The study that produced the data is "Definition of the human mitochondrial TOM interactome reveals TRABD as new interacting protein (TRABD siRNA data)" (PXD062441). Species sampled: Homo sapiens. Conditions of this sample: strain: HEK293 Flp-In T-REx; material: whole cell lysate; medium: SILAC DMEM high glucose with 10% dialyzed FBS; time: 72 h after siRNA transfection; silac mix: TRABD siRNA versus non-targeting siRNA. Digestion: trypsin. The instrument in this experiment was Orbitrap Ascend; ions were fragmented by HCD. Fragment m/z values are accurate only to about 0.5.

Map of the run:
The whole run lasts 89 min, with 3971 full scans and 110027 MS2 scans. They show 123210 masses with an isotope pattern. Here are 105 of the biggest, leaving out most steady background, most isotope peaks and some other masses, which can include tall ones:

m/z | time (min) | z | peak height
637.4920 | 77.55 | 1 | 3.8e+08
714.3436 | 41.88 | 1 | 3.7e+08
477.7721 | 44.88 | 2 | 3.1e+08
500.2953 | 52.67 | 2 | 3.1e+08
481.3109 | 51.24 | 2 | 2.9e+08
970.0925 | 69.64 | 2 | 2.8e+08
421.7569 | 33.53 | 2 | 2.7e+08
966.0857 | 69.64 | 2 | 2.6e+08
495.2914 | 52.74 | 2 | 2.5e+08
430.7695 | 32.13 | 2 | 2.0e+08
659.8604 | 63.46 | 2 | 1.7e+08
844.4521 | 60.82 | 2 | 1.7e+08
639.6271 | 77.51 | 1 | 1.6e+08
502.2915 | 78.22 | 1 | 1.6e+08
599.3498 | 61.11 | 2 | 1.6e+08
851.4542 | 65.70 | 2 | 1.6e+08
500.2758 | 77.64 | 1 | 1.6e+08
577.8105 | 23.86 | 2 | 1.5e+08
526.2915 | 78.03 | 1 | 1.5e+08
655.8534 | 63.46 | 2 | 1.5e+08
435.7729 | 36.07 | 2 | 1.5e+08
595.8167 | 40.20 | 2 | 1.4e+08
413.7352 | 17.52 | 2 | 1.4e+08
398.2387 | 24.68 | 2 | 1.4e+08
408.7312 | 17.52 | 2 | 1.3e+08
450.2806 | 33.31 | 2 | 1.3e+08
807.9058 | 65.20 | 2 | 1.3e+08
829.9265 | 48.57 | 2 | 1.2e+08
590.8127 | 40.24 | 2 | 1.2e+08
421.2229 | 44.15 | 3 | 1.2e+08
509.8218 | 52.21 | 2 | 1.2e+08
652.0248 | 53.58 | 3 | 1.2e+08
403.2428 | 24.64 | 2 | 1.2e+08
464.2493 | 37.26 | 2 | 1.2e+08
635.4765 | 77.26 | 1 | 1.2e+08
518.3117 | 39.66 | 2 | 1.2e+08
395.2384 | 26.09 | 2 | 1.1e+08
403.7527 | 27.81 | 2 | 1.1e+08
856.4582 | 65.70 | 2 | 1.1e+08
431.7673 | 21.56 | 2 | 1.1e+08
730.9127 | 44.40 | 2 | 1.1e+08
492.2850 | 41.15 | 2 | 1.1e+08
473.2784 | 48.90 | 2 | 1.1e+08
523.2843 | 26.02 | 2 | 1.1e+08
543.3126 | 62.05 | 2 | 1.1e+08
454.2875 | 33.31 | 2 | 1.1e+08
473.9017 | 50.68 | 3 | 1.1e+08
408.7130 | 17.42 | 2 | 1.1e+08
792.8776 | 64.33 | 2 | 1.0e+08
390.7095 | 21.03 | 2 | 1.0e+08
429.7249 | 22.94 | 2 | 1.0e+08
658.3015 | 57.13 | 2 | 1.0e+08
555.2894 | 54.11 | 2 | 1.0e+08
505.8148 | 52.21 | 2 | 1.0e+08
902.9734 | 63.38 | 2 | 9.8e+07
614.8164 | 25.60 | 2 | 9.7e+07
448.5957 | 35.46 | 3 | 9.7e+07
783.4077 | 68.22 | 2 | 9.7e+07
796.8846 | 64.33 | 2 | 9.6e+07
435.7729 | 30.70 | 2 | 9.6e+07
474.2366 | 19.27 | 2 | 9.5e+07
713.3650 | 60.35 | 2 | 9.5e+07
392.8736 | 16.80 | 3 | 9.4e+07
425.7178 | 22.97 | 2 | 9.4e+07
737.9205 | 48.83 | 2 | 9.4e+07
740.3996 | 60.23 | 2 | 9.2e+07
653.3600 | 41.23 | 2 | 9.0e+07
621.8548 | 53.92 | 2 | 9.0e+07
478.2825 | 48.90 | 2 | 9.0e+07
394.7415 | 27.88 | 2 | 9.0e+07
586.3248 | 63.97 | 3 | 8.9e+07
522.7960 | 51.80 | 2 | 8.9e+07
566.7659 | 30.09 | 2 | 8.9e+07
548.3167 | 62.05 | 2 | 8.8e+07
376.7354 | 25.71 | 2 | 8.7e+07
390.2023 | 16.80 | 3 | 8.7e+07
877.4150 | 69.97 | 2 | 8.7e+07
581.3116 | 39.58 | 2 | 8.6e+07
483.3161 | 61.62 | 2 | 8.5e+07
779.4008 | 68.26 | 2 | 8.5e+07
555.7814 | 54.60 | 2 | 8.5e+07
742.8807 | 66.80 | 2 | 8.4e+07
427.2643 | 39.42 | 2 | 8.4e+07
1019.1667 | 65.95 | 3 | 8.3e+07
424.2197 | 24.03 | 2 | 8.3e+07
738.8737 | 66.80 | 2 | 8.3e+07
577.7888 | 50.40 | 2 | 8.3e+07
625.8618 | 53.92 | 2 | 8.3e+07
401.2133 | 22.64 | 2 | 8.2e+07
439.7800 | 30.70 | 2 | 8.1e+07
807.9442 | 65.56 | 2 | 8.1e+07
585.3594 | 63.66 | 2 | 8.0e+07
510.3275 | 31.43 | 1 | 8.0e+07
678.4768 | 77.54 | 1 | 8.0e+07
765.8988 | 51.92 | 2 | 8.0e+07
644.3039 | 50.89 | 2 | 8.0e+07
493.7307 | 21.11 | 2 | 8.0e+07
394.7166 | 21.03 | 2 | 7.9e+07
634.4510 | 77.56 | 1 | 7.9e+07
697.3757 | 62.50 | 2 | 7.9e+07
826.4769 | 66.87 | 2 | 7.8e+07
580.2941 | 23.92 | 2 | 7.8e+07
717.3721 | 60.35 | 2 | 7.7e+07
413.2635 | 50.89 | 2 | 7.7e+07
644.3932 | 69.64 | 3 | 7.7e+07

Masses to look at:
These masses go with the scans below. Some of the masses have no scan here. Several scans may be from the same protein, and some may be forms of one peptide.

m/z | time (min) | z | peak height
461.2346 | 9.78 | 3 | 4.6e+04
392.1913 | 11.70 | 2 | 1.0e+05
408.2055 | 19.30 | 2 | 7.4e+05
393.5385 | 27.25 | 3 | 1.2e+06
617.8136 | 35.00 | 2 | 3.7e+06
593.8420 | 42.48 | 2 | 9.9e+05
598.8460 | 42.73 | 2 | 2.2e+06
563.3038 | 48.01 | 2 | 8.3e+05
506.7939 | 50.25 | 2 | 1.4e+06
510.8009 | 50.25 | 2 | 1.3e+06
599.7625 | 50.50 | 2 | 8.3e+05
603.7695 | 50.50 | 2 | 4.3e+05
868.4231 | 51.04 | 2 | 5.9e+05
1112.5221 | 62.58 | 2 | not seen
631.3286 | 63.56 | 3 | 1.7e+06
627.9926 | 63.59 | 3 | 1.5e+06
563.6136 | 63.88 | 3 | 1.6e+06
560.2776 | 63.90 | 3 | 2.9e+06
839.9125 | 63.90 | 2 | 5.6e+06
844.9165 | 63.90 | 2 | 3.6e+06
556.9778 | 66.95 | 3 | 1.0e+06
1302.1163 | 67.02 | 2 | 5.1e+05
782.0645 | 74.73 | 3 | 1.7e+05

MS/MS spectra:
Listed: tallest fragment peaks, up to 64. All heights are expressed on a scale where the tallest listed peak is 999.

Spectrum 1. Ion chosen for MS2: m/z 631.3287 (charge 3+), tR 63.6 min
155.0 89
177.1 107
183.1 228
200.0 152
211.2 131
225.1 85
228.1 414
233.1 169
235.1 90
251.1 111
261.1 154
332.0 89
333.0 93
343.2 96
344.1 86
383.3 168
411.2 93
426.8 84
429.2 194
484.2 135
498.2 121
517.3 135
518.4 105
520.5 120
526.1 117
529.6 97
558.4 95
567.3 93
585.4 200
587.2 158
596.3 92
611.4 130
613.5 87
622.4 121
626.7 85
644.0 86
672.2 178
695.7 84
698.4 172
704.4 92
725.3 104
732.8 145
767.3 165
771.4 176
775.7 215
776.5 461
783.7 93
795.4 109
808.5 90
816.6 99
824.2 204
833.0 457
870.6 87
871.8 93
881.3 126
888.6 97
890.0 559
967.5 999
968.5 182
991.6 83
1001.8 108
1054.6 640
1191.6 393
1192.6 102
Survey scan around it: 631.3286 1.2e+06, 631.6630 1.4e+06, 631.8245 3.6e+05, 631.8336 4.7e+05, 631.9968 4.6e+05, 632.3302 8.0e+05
Fragment ions: b2 = 228.1; b4-NH3 or y3-H2O = 411.2; y3 = 429.2; y8^2+ = 484.2; y4 = 558.4; y10^2+ = 596.3; y5 = 672.2; y12^2+ or b13^2+ = 732.8; y6 = 771.4; y13^2+ = 776.5; y14^2+ = 833.0; y7 = 870.6; y15^2+ = 890.0; y8 = 967.5; y8 isotope = 968.5; y9 = 1054.6; y10 = 1191.6; y10 isotope = 1192.6
Peptide call: LNLSC(cam)IHSPVVNELMR(+10)
Est. probability: 0.99
Alternatives: -
Protein: Nucleolar protein 58 (NOP58, Q9Y2X3)

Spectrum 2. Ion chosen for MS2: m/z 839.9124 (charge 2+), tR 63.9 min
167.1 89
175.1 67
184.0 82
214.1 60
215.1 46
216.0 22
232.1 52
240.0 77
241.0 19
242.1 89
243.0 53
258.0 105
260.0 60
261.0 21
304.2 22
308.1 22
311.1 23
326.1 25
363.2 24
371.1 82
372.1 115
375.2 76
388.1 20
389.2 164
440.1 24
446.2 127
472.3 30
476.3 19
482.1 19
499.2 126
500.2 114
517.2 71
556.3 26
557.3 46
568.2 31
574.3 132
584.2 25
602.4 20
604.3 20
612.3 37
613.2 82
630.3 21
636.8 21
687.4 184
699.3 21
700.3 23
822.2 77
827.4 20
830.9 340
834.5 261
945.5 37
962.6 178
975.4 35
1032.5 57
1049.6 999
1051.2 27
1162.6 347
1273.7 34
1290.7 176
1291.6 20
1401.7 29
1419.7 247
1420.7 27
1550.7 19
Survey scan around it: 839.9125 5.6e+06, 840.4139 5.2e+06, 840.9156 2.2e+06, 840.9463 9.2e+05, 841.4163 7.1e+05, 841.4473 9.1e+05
Fragment ions: y1 = 175.1; a2 = 232.1; b2-H2O = 242.1; b2 = 260.0; y2 = 304.2; b3-H2O = 371.1; b3-NH3 = 372.1; y3 = 375.2; b3 = 389.2; y4 = 446.2; b4-H2O = 499.2; b4 = 517.2; y5-H2O = 556.3; y5-NH3 = 557.3; y5 = 574.3; a5 = 602.4; b5-H2O = 612.3; b5-NH3 = 613.2; b5 = 630.3; y11-H2O^2+ = 636.8; y6 = 687.4; b6-H2O = 699.3; b6-NH3 = 700.3; b7-H2O = 827.4; precursor-H2O^2+ = 830.9; y7 = 834.5; y8-NH3 = 945.5; y8 = 962.6; b8-NH3 = 975.4; y9-NH3 = 1032.5; y9 = 1049.6; y10 = 1162.6; y11-NH3 = 1273.7; y11 = 1290.7; y11 isotope = 1291.6; y12-H2O = 1401.7; y12 = 1419.7; y12 isotope = 1420.7
Peptide call: QMEQISQFLQAAER
Est. probability: 0.99
Alternatives: -
Protein: Transgelin-2 (TAGLN2, P37802)

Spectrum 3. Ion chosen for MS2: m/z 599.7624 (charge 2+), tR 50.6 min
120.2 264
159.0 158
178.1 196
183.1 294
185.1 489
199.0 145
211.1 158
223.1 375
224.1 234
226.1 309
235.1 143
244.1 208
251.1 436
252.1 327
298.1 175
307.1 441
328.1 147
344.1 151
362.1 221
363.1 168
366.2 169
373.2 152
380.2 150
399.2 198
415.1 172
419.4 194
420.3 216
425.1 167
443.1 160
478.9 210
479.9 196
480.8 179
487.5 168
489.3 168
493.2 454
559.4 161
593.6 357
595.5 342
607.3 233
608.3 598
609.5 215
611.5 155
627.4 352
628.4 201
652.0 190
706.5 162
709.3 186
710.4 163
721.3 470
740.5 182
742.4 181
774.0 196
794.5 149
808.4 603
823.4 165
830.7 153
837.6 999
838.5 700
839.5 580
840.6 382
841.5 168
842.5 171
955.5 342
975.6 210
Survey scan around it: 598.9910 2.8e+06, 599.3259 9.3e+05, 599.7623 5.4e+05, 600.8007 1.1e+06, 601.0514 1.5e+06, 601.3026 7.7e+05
Fragment ions: imm F = 120.2; imm W = 159.0; b2-H2O = 226.1; b2 = 244.1; y2 = 307.1; b3-H2O = 373.2; y3 = 493.2; y4 = 608.3; y4 isotope = 609.5; y5 = 721.3; y6 = 808.4; y7 = 955.5
Peptide call: ENFSLDWC(cam)K
Est. probability: 0.99
Alternatives: -
Protein: Thymidylate kinase (DTYMK, P23919)

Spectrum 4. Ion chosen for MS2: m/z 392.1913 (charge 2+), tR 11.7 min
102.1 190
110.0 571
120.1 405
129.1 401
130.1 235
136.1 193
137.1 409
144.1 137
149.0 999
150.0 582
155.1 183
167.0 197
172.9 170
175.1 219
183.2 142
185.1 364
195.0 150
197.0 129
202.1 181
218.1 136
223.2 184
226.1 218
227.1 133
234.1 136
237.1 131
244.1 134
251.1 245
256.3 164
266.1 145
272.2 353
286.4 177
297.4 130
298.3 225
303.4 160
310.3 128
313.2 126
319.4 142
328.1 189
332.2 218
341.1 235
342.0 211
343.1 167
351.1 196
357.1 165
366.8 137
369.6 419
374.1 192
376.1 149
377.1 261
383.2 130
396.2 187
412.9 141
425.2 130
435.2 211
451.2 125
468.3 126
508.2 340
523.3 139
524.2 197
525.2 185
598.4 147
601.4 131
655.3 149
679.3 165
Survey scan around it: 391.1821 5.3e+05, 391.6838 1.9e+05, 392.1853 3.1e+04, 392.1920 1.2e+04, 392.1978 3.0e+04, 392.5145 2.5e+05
Fragment ions: imm H = 110.0; imm F = 120.1; b2 = 129.1; y1 = 185.1; precursor-H2O^2+ = 383.2; y3 = 451.2; y4 = 508.2; y5 = 655.3
Peptide call: GAFGHER(+10)
Est. probability: 0.95
Alternatives: -
Protein: Thymidylate kinase (DTYMK, P23919)

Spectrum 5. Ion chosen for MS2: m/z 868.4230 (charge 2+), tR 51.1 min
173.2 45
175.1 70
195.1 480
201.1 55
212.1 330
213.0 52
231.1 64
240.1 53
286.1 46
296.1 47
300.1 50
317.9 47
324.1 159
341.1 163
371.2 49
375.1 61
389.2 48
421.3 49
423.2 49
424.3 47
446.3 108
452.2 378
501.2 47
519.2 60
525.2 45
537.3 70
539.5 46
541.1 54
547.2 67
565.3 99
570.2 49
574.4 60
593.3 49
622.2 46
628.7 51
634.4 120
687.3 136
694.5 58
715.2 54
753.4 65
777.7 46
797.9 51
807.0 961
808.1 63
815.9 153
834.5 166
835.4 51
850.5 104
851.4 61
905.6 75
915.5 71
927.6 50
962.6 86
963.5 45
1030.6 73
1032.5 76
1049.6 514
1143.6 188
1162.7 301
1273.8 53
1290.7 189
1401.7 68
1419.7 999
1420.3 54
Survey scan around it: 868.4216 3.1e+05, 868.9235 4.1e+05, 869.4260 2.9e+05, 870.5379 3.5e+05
Compared with scan 2, the neutral mass is about 57.02 Da heavier. The peaks in common include that scan's y1, y3, y7, y8, y9, y10 and y12.
Fragment ions: y1 = 175.1; y2-H2O = 286.1; b2-NH3 = 300.1; y3 = 375.1; y4 or b3 = 446.3; b5 or y6 = 687.3; y7 = 834.5; y7 isotope = 835.4; y8 = 962.6; y8 isotope = 963.5; y9 = 1049.6; y10 = 1162.7; y11 or b10 = 1290.7; y12-H2O = 1401.7; y12 = 1419.7
Peptide call: (cam)-QMEQISQFLQAAER
Est. probability: 0.55
Alternatives: QM(cam)EQISQFLQAAER (prob. 0.20)
Same sequence; the site is what is uncertain.
Protein: Transgelin-2 (TAGLN2, P37802), if the peptide is right

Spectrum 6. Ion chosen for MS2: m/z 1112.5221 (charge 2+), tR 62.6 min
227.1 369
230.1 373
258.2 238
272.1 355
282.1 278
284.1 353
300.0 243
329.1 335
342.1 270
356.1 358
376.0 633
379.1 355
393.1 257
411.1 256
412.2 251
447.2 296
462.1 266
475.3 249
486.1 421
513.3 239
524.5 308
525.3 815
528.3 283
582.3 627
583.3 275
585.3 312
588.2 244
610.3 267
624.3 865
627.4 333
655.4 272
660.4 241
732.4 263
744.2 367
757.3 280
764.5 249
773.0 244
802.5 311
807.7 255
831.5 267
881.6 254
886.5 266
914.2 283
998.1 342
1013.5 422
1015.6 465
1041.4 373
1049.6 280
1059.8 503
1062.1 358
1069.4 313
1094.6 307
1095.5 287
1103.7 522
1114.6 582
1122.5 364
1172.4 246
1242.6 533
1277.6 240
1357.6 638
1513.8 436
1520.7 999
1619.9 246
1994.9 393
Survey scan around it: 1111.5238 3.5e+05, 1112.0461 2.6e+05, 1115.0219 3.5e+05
Fragment ions: b2 = 230.1; y2 = 272.1; y3 = 329.1; a4 = 462.1; y5 = 525.3; b5-NH3 = 588.2; y6 = 624.3; y8 = 886.5; y17^2+ = 998.1; y9 = 1015.6; y18^2+ = 1062.1; precursor-H2O^2+ = 1103.7; y10 = 1114.6; y11 = 1242.6; y12 = 1357.6; y13 = 1520.7; y14 = 1619.9; y17 = 1994.9
Peptide call: TQPYDVYDQVEFDVPVGSR(+10)
Est. probability: 0.99
Alternatives: -
Protein: NADH dehydrogenase [ubiquinone] iron-sulfur protein 2, mitochondrial (NDUFS2, O75306)

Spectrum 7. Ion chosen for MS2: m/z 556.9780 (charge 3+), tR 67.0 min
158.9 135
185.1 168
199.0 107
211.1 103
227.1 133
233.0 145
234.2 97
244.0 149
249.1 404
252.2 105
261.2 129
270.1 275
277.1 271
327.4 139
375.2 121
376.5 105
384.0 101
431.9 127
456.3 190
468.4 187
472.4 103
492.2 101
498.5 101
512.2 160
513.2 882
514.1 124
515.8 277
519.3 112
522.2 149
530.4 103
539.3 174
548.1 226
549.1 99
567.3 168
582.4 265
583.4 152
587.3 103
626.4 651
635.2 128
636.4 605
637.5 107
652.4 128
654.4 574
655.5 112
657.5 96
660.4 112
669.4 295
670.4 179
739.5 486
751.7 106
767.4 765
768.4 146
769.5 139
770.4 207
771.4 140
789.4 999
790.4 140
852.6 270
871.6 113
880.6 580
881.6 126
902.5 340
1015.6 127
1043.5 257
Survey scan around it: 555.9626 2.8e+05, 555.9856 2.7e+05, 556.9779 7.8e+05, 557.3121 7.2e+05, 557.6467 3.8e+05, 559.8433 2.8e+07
Fragment ions: y2-H2O = 252.2; y2 = 270.1; b7-H2O^2+ = 375.2; b8-H2O^2+ = 431.9; y3 = 456.3; b4 = 468.4; y4 = 513.2; y4 isotope = 514.1; b9^2+ = 522.2; b5 = 567.3; y5 = 626.4; b6-H2O = 636.4; b6-H2O isotope = 637.5; b6 = 654.4; b6 isotope = 655.5; b7 = 767.4; b7 isotope = 768.4; y6 = 789.4; y6 isotope = 790.4; b8 = 880.6; b8 isotope = 881.6; y7 = 902.5; y8 = 1015.6; b9 = 1043.5
Peptide call: R(+10)PFGVSLLYIGWDK(+8)
Est. probability: 0.99
Alternatives: -
Protein: Proteasome subunit alpha type-4 (PSMA4, P25789)

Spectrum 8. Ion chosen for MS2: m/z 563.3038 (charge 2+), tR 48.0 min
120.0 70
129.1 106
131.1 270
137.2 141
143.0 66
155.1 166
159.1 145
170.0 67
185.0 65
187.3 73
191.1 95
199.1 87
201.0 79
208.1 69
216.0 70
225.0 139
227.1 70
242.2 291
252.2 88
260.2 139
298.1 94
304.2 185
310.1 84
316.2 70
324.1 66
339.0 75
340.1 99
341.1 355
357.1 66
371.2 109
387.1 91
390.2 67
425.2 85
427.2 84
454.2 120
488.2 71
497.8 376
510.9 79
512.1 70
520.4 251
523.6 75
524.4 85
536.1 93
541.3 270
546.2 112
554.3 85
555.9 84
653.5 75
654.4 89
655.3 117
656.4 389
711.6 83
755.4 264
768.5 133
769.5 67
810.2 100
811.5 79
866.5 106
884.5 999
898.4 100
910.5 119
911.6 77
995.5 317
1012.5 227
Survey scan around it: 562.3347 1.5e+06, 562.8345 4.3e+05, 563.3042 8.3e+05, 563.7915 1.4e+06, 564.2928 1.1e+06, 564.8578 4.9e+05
Fragment ions: y1 = 155.1; imm W = 159.1; b2-NH3 = 225.0; b2 = 242.2; y2-NH3 = 324.1; y2 = 341.1; b3 = 371.2; y3 = 454.2; y8-H2O^2+ = 497.8; y4 = 541.3; precursor-H2O^2+ = 554.3; b6-NH3 = 655.3; y5 = 656.4; y6 = 755.4; y7 = 884.5; y8 = 1012.5
Peptide call: LQEVDSLWK(+8)
Est. probability: 0.99
Alternatives: -
Protein: Nucleolar protein 58 (NOP58, Q9Y2X3)

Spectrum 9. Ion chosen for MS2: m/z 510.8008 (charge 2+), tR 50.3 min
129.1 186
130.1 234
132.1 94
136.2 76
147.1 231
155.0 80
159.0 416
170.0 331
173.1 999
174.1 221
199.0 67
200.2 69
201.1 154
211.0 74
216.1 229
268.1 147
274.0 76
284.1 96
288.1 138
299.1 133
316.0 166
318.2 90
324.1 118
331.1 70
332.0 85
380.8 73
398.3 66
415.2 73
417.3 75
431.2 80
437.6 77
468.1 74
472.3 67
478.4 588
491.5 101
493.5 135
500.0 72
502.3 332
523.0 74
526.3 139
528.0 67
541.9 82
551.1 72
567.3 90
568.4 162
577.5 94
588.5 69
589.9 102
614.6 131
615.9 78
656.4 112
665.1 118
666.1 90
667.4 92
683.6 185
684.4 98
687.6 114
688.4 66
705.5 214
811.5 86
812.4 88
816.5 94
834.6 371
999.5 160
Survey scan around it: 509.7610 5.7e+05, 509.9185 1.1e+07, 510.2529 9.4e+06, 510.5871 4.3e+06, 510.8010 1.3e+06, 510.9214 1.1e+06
Fragment ions: y1 = 155.0; y2 = 268.1; a2 = 288.1; b2 = 316.0; y4 = 478.4; precursor-H2O^2+ = 502.3; b4-NH3 = 526.3; y5 = 577.5; y6 = 705.5; y7-H2O = 816.5; y7 = 834.6
Peptide call: WEQVPLIK(+8)
Est. probability: 0.99
Alternatives: -
Protein: Thymidylate kinase (DTYMK, P23919)

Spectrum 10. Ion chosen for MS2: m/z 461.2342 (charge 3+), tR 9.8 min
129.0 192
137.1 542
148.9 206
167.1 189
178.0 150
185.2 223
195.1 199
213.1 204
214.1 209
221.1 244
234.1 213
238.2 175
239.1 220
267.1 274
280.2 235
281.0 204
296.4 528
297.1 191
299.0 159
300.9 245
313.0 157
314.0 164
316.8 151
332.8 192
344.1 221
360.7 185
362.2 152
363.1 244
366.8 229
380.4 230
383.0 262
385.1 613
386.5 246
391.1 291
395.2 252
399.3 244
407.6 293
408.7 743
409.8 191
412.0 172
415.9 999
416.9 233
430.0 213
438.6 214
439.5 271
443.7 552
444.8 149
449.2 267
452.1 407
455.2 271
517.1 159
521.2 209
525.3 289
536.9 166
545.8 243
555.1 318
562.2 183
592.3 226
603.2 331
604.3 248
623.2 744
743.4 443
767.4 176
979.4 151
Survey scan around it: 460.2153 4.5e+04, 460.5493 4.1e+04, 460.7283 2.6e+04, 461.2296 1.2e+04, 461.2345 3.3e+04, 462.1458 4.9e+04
Fragment ions: y1-H2O = 167.1; y1 = 185.2; y5^2+ = 296.4; y2 = 314.0; y3 = 385.1; y10^3+ = 415.9; y4 = 521.2; y9^2+ = 555.1; y5 = 592.3; y10^2+ = 623.2; y8 = 979.4
Peptide call: K(+8)HEEEEAK(+8)AER(+10)
Est. probability: 0.99
Alternatives: -
Protein: Proteasome subunit alpha type-4 (PSMA4, P25789)

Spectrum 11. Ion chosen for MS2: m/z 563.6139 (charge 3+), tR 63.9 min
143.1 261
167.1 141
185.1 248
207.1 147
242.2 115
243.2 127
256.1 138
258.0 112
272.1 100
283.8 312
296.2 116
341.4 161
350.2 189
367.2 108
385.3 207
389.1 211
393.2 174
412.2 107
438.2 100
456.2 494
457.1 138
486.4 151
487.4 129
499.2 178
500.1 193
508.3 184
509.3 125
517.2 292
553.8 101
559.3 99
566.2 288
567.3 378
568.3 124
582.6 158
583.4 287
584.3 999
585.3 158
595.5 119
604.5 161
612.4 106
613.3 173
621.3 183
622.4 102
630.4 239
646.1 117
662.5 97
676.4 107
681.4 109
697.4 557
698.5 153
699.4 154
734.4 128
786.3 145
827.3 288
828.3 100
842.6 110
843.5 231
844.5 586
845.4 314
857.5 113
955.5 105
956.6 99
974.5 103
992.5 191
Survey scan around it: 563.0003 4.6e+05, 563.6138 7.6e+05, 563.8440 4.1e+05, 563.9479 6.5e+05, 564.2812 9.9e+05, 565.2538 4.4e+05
Compared with scan 2, this peptide measures about 10.01 Da heavier. The peaks in common include scan 2's b4 and b5. Shifted by that mass: scan 2's y1 to 185.1, y3 to 385.3, y4 to 456.2, y5 to 584.3, y6 to 697.4.
Fragment ions: y1 = 185.1; b2-H2O = 242.2; y2-H2O = 296.2; y3-H2O = 367.2; y3 = 385.3; y4 = 456.2; y4 isotope = 457.1; b4-H2O = 499.2; b4 = 517.2; y5-NH3 = 567.3; y5-NH3 isotope = 568.3; y5 = 584.3; y5 isotope = 585.3; b5-NH3 = 613.3; b5 = 630.4; y6 = 697.4; y6 isotope = 698.5; y7 = 844.5; b8-H2O = 974.5; b8 = 992.5
Peptide call: QMEQISQFLQAAER(+10)
Est. probability: 0.99
Alternatives: -
Protein: Transgelin-2 (TAGLN2, P37802)

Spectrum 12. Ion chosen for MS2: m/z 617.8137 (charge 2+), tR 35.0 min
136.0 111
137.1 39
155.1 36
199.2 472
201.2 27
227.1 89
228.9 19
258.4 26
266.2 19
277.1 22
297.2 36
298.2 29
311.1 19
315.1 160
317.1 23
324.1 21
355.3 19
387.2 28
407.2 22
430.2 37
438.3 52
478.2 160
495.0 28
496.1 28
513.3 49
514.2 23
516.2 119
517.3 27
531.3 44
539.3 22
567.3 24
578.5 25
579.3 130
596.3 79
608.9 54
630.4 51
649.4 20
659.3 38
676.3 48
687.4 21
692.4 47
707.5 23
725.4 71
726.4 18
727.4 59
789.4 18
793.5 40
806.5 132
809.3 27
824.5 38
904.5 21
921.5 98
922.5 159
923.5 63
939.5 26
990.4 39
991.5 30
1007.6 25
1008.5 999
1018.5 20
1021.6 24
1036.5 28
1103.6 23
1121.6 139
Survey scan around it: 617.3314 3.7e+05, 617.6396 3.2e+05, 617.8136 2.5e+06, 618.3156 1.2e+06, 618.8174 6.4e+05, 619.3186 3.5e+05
Fragment ions: imm Y = 136.0; y1 = 155.1; a2 = 199.2; b2 = 227.1; y2-H2O = 297.2; y2 = 315.1; y3 = 478.2; y4 = 579.3; precursor-H2O^2+ = 608.9; y5 = 692.4; y6-NH3 = 789.4; y6 = 806.5; y7-NH3 = 904.5; y7 = 921.5; y8-H2O = 990.4; y8 = 1008.5; y9-H2O = 1103.6; y9 = 1121.6
Peptide call: IISDNLTYC(cam)K(+8)
Est. probability: 0.99
Alternatives: -
Protein: Nucleolar protein 58 (NOP58, Q9Y2X3)

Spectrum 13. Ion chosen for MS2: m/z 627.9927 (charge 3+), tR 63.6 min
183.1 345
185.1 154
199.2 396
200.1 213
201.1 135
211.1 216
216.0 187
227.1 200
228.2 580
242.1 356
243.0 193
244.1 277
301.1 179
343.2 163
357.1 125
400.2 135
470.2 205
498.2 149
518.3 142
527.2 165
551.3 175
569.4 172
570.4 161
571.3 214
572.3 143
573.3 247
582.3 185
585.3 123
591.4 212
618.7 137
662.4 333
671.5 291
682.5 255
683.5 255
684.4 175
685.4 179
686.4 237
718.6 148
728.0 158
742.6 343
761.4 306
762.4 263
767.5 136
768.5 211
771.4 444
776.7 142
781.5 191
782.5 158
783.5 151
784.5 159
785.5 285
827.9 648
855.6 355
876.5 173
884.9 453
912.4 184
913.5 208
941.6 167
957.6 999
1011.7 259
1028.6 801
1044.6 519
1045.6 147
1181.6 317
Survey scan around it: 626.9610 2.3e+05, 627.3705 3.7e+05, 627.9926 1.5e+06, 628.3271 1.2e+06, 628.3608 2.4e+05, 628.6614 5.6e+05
Compared with scan 1, this peptide measures about 10.01 Da lighter. The peaks in common include that scan's b2. Shifted by that mass: scan 1's y5 to 662.4, y6 to 761.4, y8 to 957.6, y9 to 1044.6, y10 to 1181.6.
Fragment ions: b2-NH3 = 211.1; b2 = 228.2; y10^2+ = 591.4; y5 = 662.4; y12^2+ = 728.0; y6 = 761.4; y13^2+ = 771.4; y14^2+ = 827.9; y15^2+ = 884.9; y8 = 957.6; y9 = 1044.6; y9 isotope = 1045.6; y10 = 1181.6
Peptide call: LNLSC(cam)IHSPVVNELMR
Est. probability: 0.99
Alternatives: -
Protein: Nucleolar protein 58 (NOP58, Q9Y2X3)

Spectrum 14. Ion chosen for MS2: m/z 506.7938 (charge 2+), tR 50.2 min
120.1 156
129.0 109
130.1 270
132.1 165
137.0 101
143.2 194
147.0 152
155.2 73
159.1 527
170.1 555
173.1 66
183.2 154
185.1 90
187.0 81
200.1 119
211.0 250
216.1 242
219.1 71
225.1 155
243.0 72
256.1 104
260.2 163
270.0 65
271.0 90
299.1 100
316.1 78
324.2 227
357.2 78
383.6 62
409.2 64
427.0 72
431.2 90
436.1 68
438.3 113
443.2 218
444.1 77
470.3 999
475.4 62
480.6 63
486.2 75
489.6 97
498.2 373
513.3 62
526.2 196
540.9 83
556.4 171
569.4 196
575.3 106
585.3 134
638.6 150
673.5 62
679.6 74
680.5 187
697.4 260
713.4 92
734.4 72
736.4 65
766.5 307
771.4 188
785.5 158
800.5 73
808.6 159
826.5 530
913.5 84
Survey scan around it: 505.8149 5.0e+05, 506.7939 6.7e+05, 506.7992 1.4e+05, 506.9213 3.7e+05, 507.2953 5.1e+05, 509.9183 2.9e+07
Compared with scan 9, this peptide measures about 8.01 Da lighter. The peaks in common include scan 9's b2. Moved by the same mass: scan 9's y1 to 147.0, y2 to 260.2, y4 to 470.3, y5 to 569.4, y6 to 697.4.
Fragment ions: y1-H2O = 129.0; y1-NH3 = 130.1; y1 = 147.0; y2 = 260.2; b2 = 316.1; b3-NH3 = 427.0; b3 = 444.1; y4 = 470.3; precursor-H2O^2+ = 498.2; b4-NH3 = 526.2; y5 = 569.4; y6 = 697.4; b6-NH3 = 736.4; y7 = 826.5
Peptide call: WEQVPLIK
Est. probability: 0.99
Alternatives: -
Protein: Thymidylate kinase (DTYMK, P23919)

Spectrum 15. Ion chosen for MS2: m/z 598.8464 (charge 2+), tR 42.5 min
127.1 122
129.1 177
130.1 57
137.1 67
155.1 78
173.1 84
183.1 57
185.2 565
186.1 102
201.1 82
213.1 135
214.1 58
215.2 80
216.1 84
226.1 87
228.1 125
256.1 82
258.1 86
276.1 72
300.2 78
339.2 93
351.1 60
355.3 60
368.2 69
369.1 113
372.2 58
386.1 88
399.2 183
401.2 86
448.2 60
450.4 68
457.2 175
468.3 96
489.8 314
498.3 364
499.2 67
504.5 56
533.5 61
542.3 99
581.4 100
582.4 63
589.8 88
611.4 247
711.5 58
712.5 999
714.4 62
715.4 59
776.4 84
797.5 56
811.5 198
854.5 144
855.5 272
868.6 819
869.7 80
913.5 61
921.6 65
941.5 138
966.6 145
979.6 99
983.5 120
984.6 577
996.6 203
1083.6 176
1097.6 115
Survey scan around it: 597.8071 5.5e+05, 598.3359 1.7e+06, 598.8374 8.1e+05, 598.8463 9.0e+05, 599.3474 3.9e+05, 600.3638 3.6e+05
Fragment ions: a2 = 173.1; b2-H2O = 183.1; y1 = 185.2; b2 = 201.1; y2 = 300.2; b4-H2O = 368.2; b4-NH3 = 369.1; b4 = 386.1; y3 = 399.2; b5-NH3 = 468.3; y9-H2O^2+ = 489.8; y4 = 498.3; y4 isotope = 499.2; y10-H2O^2+ = 533.5; y10^2+ = 542.3; precursor-H2O^2+ = 589.8; y5 = 611.4; y6 = 712.5; y7 = 811.5; y8 = 868.6; y8 isotope = 869.7; y9-NH3 = 979.6; a10 = 984.6; y9 = 996.6; y10 = 1083.6
Peptide call: LSQGVTLVVDR(+10)
Est. probability: 0.99
Alternatives: -
Protein: Thymidylate kinase (DTYMK, P23919)

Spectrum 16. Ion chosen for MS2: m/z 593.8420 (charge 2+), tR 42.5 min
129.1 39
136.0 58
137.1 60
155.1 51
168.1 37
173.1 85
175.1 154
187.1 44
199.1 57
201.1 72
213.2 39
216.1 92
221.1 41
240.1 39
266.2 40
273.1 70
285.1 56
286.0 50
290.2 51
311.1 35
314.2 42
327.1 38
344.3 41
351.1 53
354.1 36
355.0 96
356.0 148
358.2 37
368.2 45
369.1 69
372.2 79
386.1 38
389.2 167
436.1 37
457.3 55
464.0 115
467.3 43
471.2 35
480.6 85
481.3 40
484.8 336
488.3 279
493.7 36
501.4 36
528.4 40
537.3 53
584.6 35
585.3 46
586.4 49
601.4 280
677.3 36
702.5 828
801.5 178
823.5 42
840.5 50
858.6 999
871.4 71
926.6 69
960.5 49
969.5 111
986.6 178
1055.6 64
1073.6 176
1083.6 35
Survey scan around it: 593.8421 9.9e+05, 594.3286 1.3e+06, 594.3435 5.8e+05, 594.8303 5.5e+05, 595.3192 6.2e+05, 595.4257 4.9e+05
Relative to scan 15, the neutral mass is about 10.01 Da lighter. Recurring here: scan 15's b2 and b4. Shifted by that mass: that scan's y1 to 175.1, y2 to 290.2, y3 to 389.2, y4 to 488.3, y5 to 601.4.
Fragment ions: a2 = 173.1; y1 = 175.1; b2 = 201.1; y2-NH3 = 273.1; y2 = 290.2; a4 = 358.2; b4-H2O = 368.2; b4-NH3 = 369.1; y3-NH3 = 372.2; b4 = 386.1; y3 = 389.2; a5 = 457.3; b5-H2O = 467.3; y9-H2O^2+ = 484.8; y4 = 488.3; y10^2+ = 537.3; b6 = 586.4; y5 = 601.4; y6 = 702.5; y7 = 801.5; y8-H2O = 840.5; y8 = 858.6; y9-NH3 = 969.5; y9 = 986.6; y10-H2O = 1055.6; y10 = 1073.6
Peptide call: LSQGVTLVVDR
Est. probability: 0.99
Alternatives: -
Protein: Thymidylate kinase (DTYMK, P23919)

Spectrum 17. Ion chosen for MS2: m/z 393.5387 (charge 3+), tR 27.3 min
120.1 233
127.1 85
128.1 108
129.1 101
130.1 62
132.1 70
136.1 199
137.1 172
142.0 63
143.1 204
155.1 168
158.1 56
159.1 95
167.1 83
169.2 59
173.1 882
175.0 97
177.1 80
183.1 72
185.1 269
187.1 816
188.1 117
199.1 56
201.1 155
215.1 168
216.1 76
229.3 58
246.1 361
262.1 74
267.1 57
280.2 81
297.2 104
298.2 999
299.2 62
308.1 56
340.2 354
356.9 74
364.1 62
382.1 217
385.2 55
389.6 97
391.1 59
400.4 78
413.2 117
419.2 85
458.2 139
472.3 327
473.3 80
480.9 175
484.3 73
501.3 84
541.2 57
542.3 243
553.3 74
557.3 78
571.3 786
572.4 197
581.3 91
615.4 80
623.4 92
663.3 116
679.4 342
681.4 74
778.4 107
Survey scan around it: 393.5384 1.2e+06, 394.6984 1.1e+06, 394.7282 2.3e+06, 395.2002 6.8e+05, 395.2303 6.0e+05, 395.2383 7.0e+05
Fragment ions: y1-H2O = 167.1; a2 = 173.1; b2-H2O = 183.1; y1 = 185.1; b2 = 201.1; y2-H2O = 280.2; y2 = 298.2; y5^2+ = 340.2; y6^2+ = 389.6; y3 = 413.2; y8-H2O^2+ = 480.9; y4 = 542.3; y5 = 679.4; y6 = 778.4
Peptide call: SIEAVHEDIR(+10)
Est. probability: 0.99
Alternatives: -
Protein: Thymidylate kinase (DTYMK, P23919)

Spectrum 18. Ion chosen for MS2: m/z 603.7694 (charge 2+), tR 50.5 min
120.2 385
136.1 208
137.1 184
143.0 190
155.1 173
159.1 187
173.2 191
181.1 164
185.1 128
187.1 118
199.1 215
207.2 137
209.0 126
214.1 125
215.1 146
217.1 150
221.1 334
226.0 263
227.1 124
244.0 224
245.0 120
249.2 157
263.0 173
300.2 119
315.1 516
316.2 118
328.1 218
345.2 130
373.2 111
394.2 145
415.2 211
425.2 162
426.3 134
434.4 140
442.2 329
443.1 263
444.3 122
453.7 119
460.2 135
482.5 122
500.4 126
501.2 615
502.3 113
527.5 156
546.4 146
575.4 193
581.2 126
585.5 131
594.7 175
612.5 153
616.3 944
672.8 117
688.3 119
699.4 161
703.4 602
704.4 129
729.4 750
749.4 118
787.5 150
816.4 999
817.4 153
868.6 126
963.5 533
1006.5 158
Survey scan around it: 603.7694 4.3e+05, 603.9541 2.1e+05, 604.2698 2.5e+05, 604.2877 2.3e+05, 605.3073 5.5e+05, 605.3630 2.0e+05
Relative to scan 3, the neutral mass is about 8.01 Da heavier. Recurring here: that scan's b2. Moved by the same mass: that scan's y2 to 315.1, y3 to 501.2, y4 to 616.3, y5 to 729.4, y6 to 816.4.
Fragment ions: imm F = 120.2; y1 = 155.1; imm W = 159.1; b2-H2O = 226.0; b2 = 244.0; y2 = 315.1; b3-H2O = 373.2; b4-H2O = 460.2; y3 = 501.2; y3 isotope = 502.3; precursor-H2O^2+ = 594.7; y4 = 616.3; b6-H2O = 688.3; y5 = 729.4; y6 = 816.4; y6 isotope = 817.4; y7 = 963.5
Peptide call: ENFSLDWC(cam)K(+8)
Est. probability: 0.99
Alternatives: -
Protein: Thymidylate kinase (DTYMK, P23919)

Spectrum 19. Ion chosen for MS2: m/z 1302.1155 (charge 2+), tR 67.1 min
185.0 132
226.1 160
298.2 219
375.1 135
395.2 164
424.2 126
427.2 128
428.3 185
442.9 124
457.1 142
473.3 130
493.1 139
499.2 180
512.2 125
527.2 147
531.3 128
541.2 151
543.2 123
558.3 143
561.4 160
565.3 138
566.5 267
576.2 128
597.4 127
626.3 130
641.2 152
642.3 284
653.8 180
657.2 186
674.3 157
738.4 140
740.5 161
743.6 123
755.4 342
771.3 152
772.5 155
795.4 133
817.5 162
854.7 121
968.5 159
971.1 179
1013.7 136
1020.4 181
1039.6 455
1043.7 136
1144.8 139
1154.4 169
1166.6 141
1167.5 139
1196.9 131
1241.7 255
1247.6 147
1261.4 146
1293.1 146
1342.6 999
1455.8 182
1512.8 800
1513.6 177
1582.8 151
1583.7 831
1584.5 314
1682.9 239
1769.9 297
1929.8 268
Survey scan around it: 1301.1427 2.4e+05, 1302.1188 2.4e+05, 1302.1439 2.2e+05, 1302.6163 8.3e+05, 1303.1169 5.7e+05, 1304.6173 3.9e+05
Fragment ions: y1 = 185.0; y2 = 298.2; y3 = 427.2; y4 = 541.2; y5 = 642.3; b6-NH3 = 657.2; b6 = 674.3; y6-NH3 = 738.4; y6 = 755.4; y8 = 968.5; b9 = 1020.4; y9 = 1039.6; y11 = 1241.7; precursor-H2O^2+ = 1293.1; y12 = 1342.6; y13 = 1455.8; y14 = 1512.8; y15 = 1583.7; y16 = 1682.9; y17 = 1769.9
Peptide call: LNEDMAC(cam)SVAGITSDANVLTNELR(+10)
Est. probability: 0.99
Alternatives: -
Protein: Proteasome subunit alpha type-4 (PSMA4, P25789)

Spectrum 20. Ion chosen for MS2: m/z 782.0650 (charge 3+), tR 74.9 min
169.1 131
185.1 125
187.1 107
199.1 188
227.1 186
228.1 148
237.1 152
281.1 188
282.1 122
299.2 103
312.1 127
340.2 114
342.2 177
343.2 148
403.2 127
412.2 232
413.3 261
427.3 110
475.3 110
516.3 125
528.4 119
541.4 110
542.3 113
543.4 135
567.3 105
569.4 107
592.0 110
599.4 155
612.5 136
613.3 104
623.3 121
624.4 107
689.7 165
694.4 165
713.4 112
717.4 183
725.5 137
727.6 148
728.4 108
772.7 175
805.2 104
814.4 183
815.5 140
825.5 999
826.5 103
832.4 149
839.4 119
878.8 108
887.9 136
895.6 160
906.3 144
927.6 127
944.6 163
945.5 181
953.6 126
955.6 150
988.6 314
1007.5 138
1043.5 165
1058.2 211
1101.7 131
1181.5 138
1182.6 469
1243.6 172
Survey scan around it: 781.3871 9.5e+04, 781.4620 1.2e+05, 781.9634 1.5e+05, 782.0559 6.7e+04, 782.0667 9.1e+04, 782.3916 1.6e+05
Fragment ions: b4-H2O = 412.2; y5 = 542.3; b5 = 543.4; y6 = 599.4; b7-H2O = 814.4; y8 = 825.5; y8 isotope = 826.5; b7 = 832.4; b8 = 945.5; y9 = 988.6; y18^2+ = 1007.5; y19^2+ = 1058.2; y10 = 1101.7; b11 = 1243.6
Peptide call: (cam)-DGTVLC(cam)ELINALYPEGQAPVK
Est. probability: 0.55
Alternatives: D(cam)GTVLC(cam)ELINALYPEGQAPVK (prob. 0.10)
Same sequence; the site is what is uncertain.
Protein: Transgelin-2 (TAGLN2, P37802), if the peptide is right

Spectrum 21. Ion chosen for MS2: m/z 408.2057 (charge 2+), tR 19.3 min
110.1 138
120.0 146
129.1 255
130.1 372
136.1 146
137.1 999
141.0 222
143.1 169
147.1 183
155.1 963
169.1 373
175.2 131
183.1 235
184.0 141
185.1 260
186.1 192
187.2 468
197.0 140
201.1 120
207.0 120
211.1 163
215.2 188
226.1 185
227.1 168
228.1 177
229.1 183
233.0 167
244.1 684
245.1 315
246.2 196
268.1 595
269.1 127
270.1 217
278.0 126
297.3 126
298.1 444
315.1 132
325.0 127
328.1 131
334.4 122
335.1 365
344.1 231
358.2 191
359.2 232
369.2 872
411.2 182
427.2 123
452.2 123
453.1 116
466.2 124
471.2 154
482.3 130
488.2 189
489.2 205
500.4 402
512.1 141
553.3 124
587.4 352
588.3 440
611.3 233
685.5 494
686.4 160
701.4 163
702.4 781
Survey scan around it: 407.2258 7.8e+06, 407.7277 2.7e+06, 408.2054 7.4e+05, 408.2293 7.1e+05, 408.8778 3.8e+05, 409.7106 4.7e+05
Fragment ions: y1-H2O = 137.1; y1 = 155.1; b2-H2O = 169.1; b2 = 187.2; y2 = 268.1; b3-H2O = 298.1; y3 = 369.2; y4 = 500.4
Peptide call: EGEMTLK(+8)
Est. probability: 0.99
Alternatives: -
Protein: Proteasome subunit alpha type-4 (PSMA4, P25789)

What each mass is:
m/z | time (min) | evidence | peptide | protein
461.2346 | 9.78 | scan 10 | K(+8)HEEEEAK(+8)AER(+10) | PSMA4
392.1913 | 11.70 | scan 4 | GAFGHER(+10) | DTYMK
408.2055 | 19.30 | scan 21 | EGEMTLK(+8) | PSMA4
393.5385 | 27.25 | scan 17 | SIEAVHEDIR(+10) | DTYMK
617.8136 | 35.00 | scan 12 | IISDNLTYC(cam)K(+8) | NOP58
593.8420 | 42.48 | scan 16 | LSQGVTLVVDR | DTYMK
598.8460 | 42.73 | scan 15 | LSQGVTLVVDR(+10) | DTYMK
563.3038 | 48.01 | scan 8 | LQEVDSLWK(+8) | NOP58
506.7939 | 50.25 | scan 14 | WEQVPLIK | DTYMK
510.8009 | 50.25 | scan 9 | WEQVPLIK(+8) | DTYMK
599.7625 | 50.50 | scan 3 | ENFSLDWC(cam)K | DTYMK
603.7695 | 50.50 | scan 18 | ENFSLDWC(cam)K(+8) | DTYMK
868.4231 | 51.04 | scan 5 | (cam)-QMEQISQFLQAAER (uncertain) | TAGLN2, if the peptide is right
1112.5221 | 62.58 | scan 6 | TQPYDVYDQVEFDVPVGSR(+10) | NDUFS2
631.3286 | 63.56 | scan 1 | LNLSC(cam)IHSPVVNELMR(+10) | NOP58
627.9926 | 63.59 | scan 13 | LNLSC(cam)IHSPVVNELMR | NOP58
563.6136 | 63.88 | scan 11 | QMEQISQFLQAAER(+10) | TAGLN2
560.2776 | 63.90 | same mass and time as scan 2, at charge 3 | QMEQISQFLQAAER | TAGLN2
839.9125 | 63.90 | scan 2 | QMEQISQFLQAAER | TAGLN2
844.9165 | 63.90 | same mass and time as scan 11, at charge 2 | QMEQISQFLQAAER(+10) | TAGLN2
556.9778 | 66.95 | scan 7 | R(+10)PFGVSLLYIGWDK(+8) | PSMA4
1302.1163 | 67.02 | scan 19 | LNEDMAC(cam)SVAGITSDANVLTNELR(+10) | PSMA4
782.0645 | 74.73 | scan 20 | (cam)-DGTVLC(cam)ELINALYPEGQAPVK (uncertain) | TAGLN2, if the peptide is right

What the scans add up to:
- Scans 1, 8, 12 and 13: 3 peptides of Nucleolar protein 58 (NOP58, Q9Y2X3). These scans cover residues 22-30, 102-117 and 197-206 of its 529 residues.
- Scans 3, 4, 9, 14, 15, 16, 17 and 18: 5 peptides of Thymidylate kinase (DTYMK, P23919). These scans cover residues 77-84, 87-97, 110-118, 144-150 and 183-192 of its 212 residues.
- Scans 7, 10, 19 and 21: 4 peptides of Proteasome subunit alpha type-4 (PSMA4, P25789). These scans cover residues 68-91, 128-141, 181-187 and 239-249 of its 261 residues.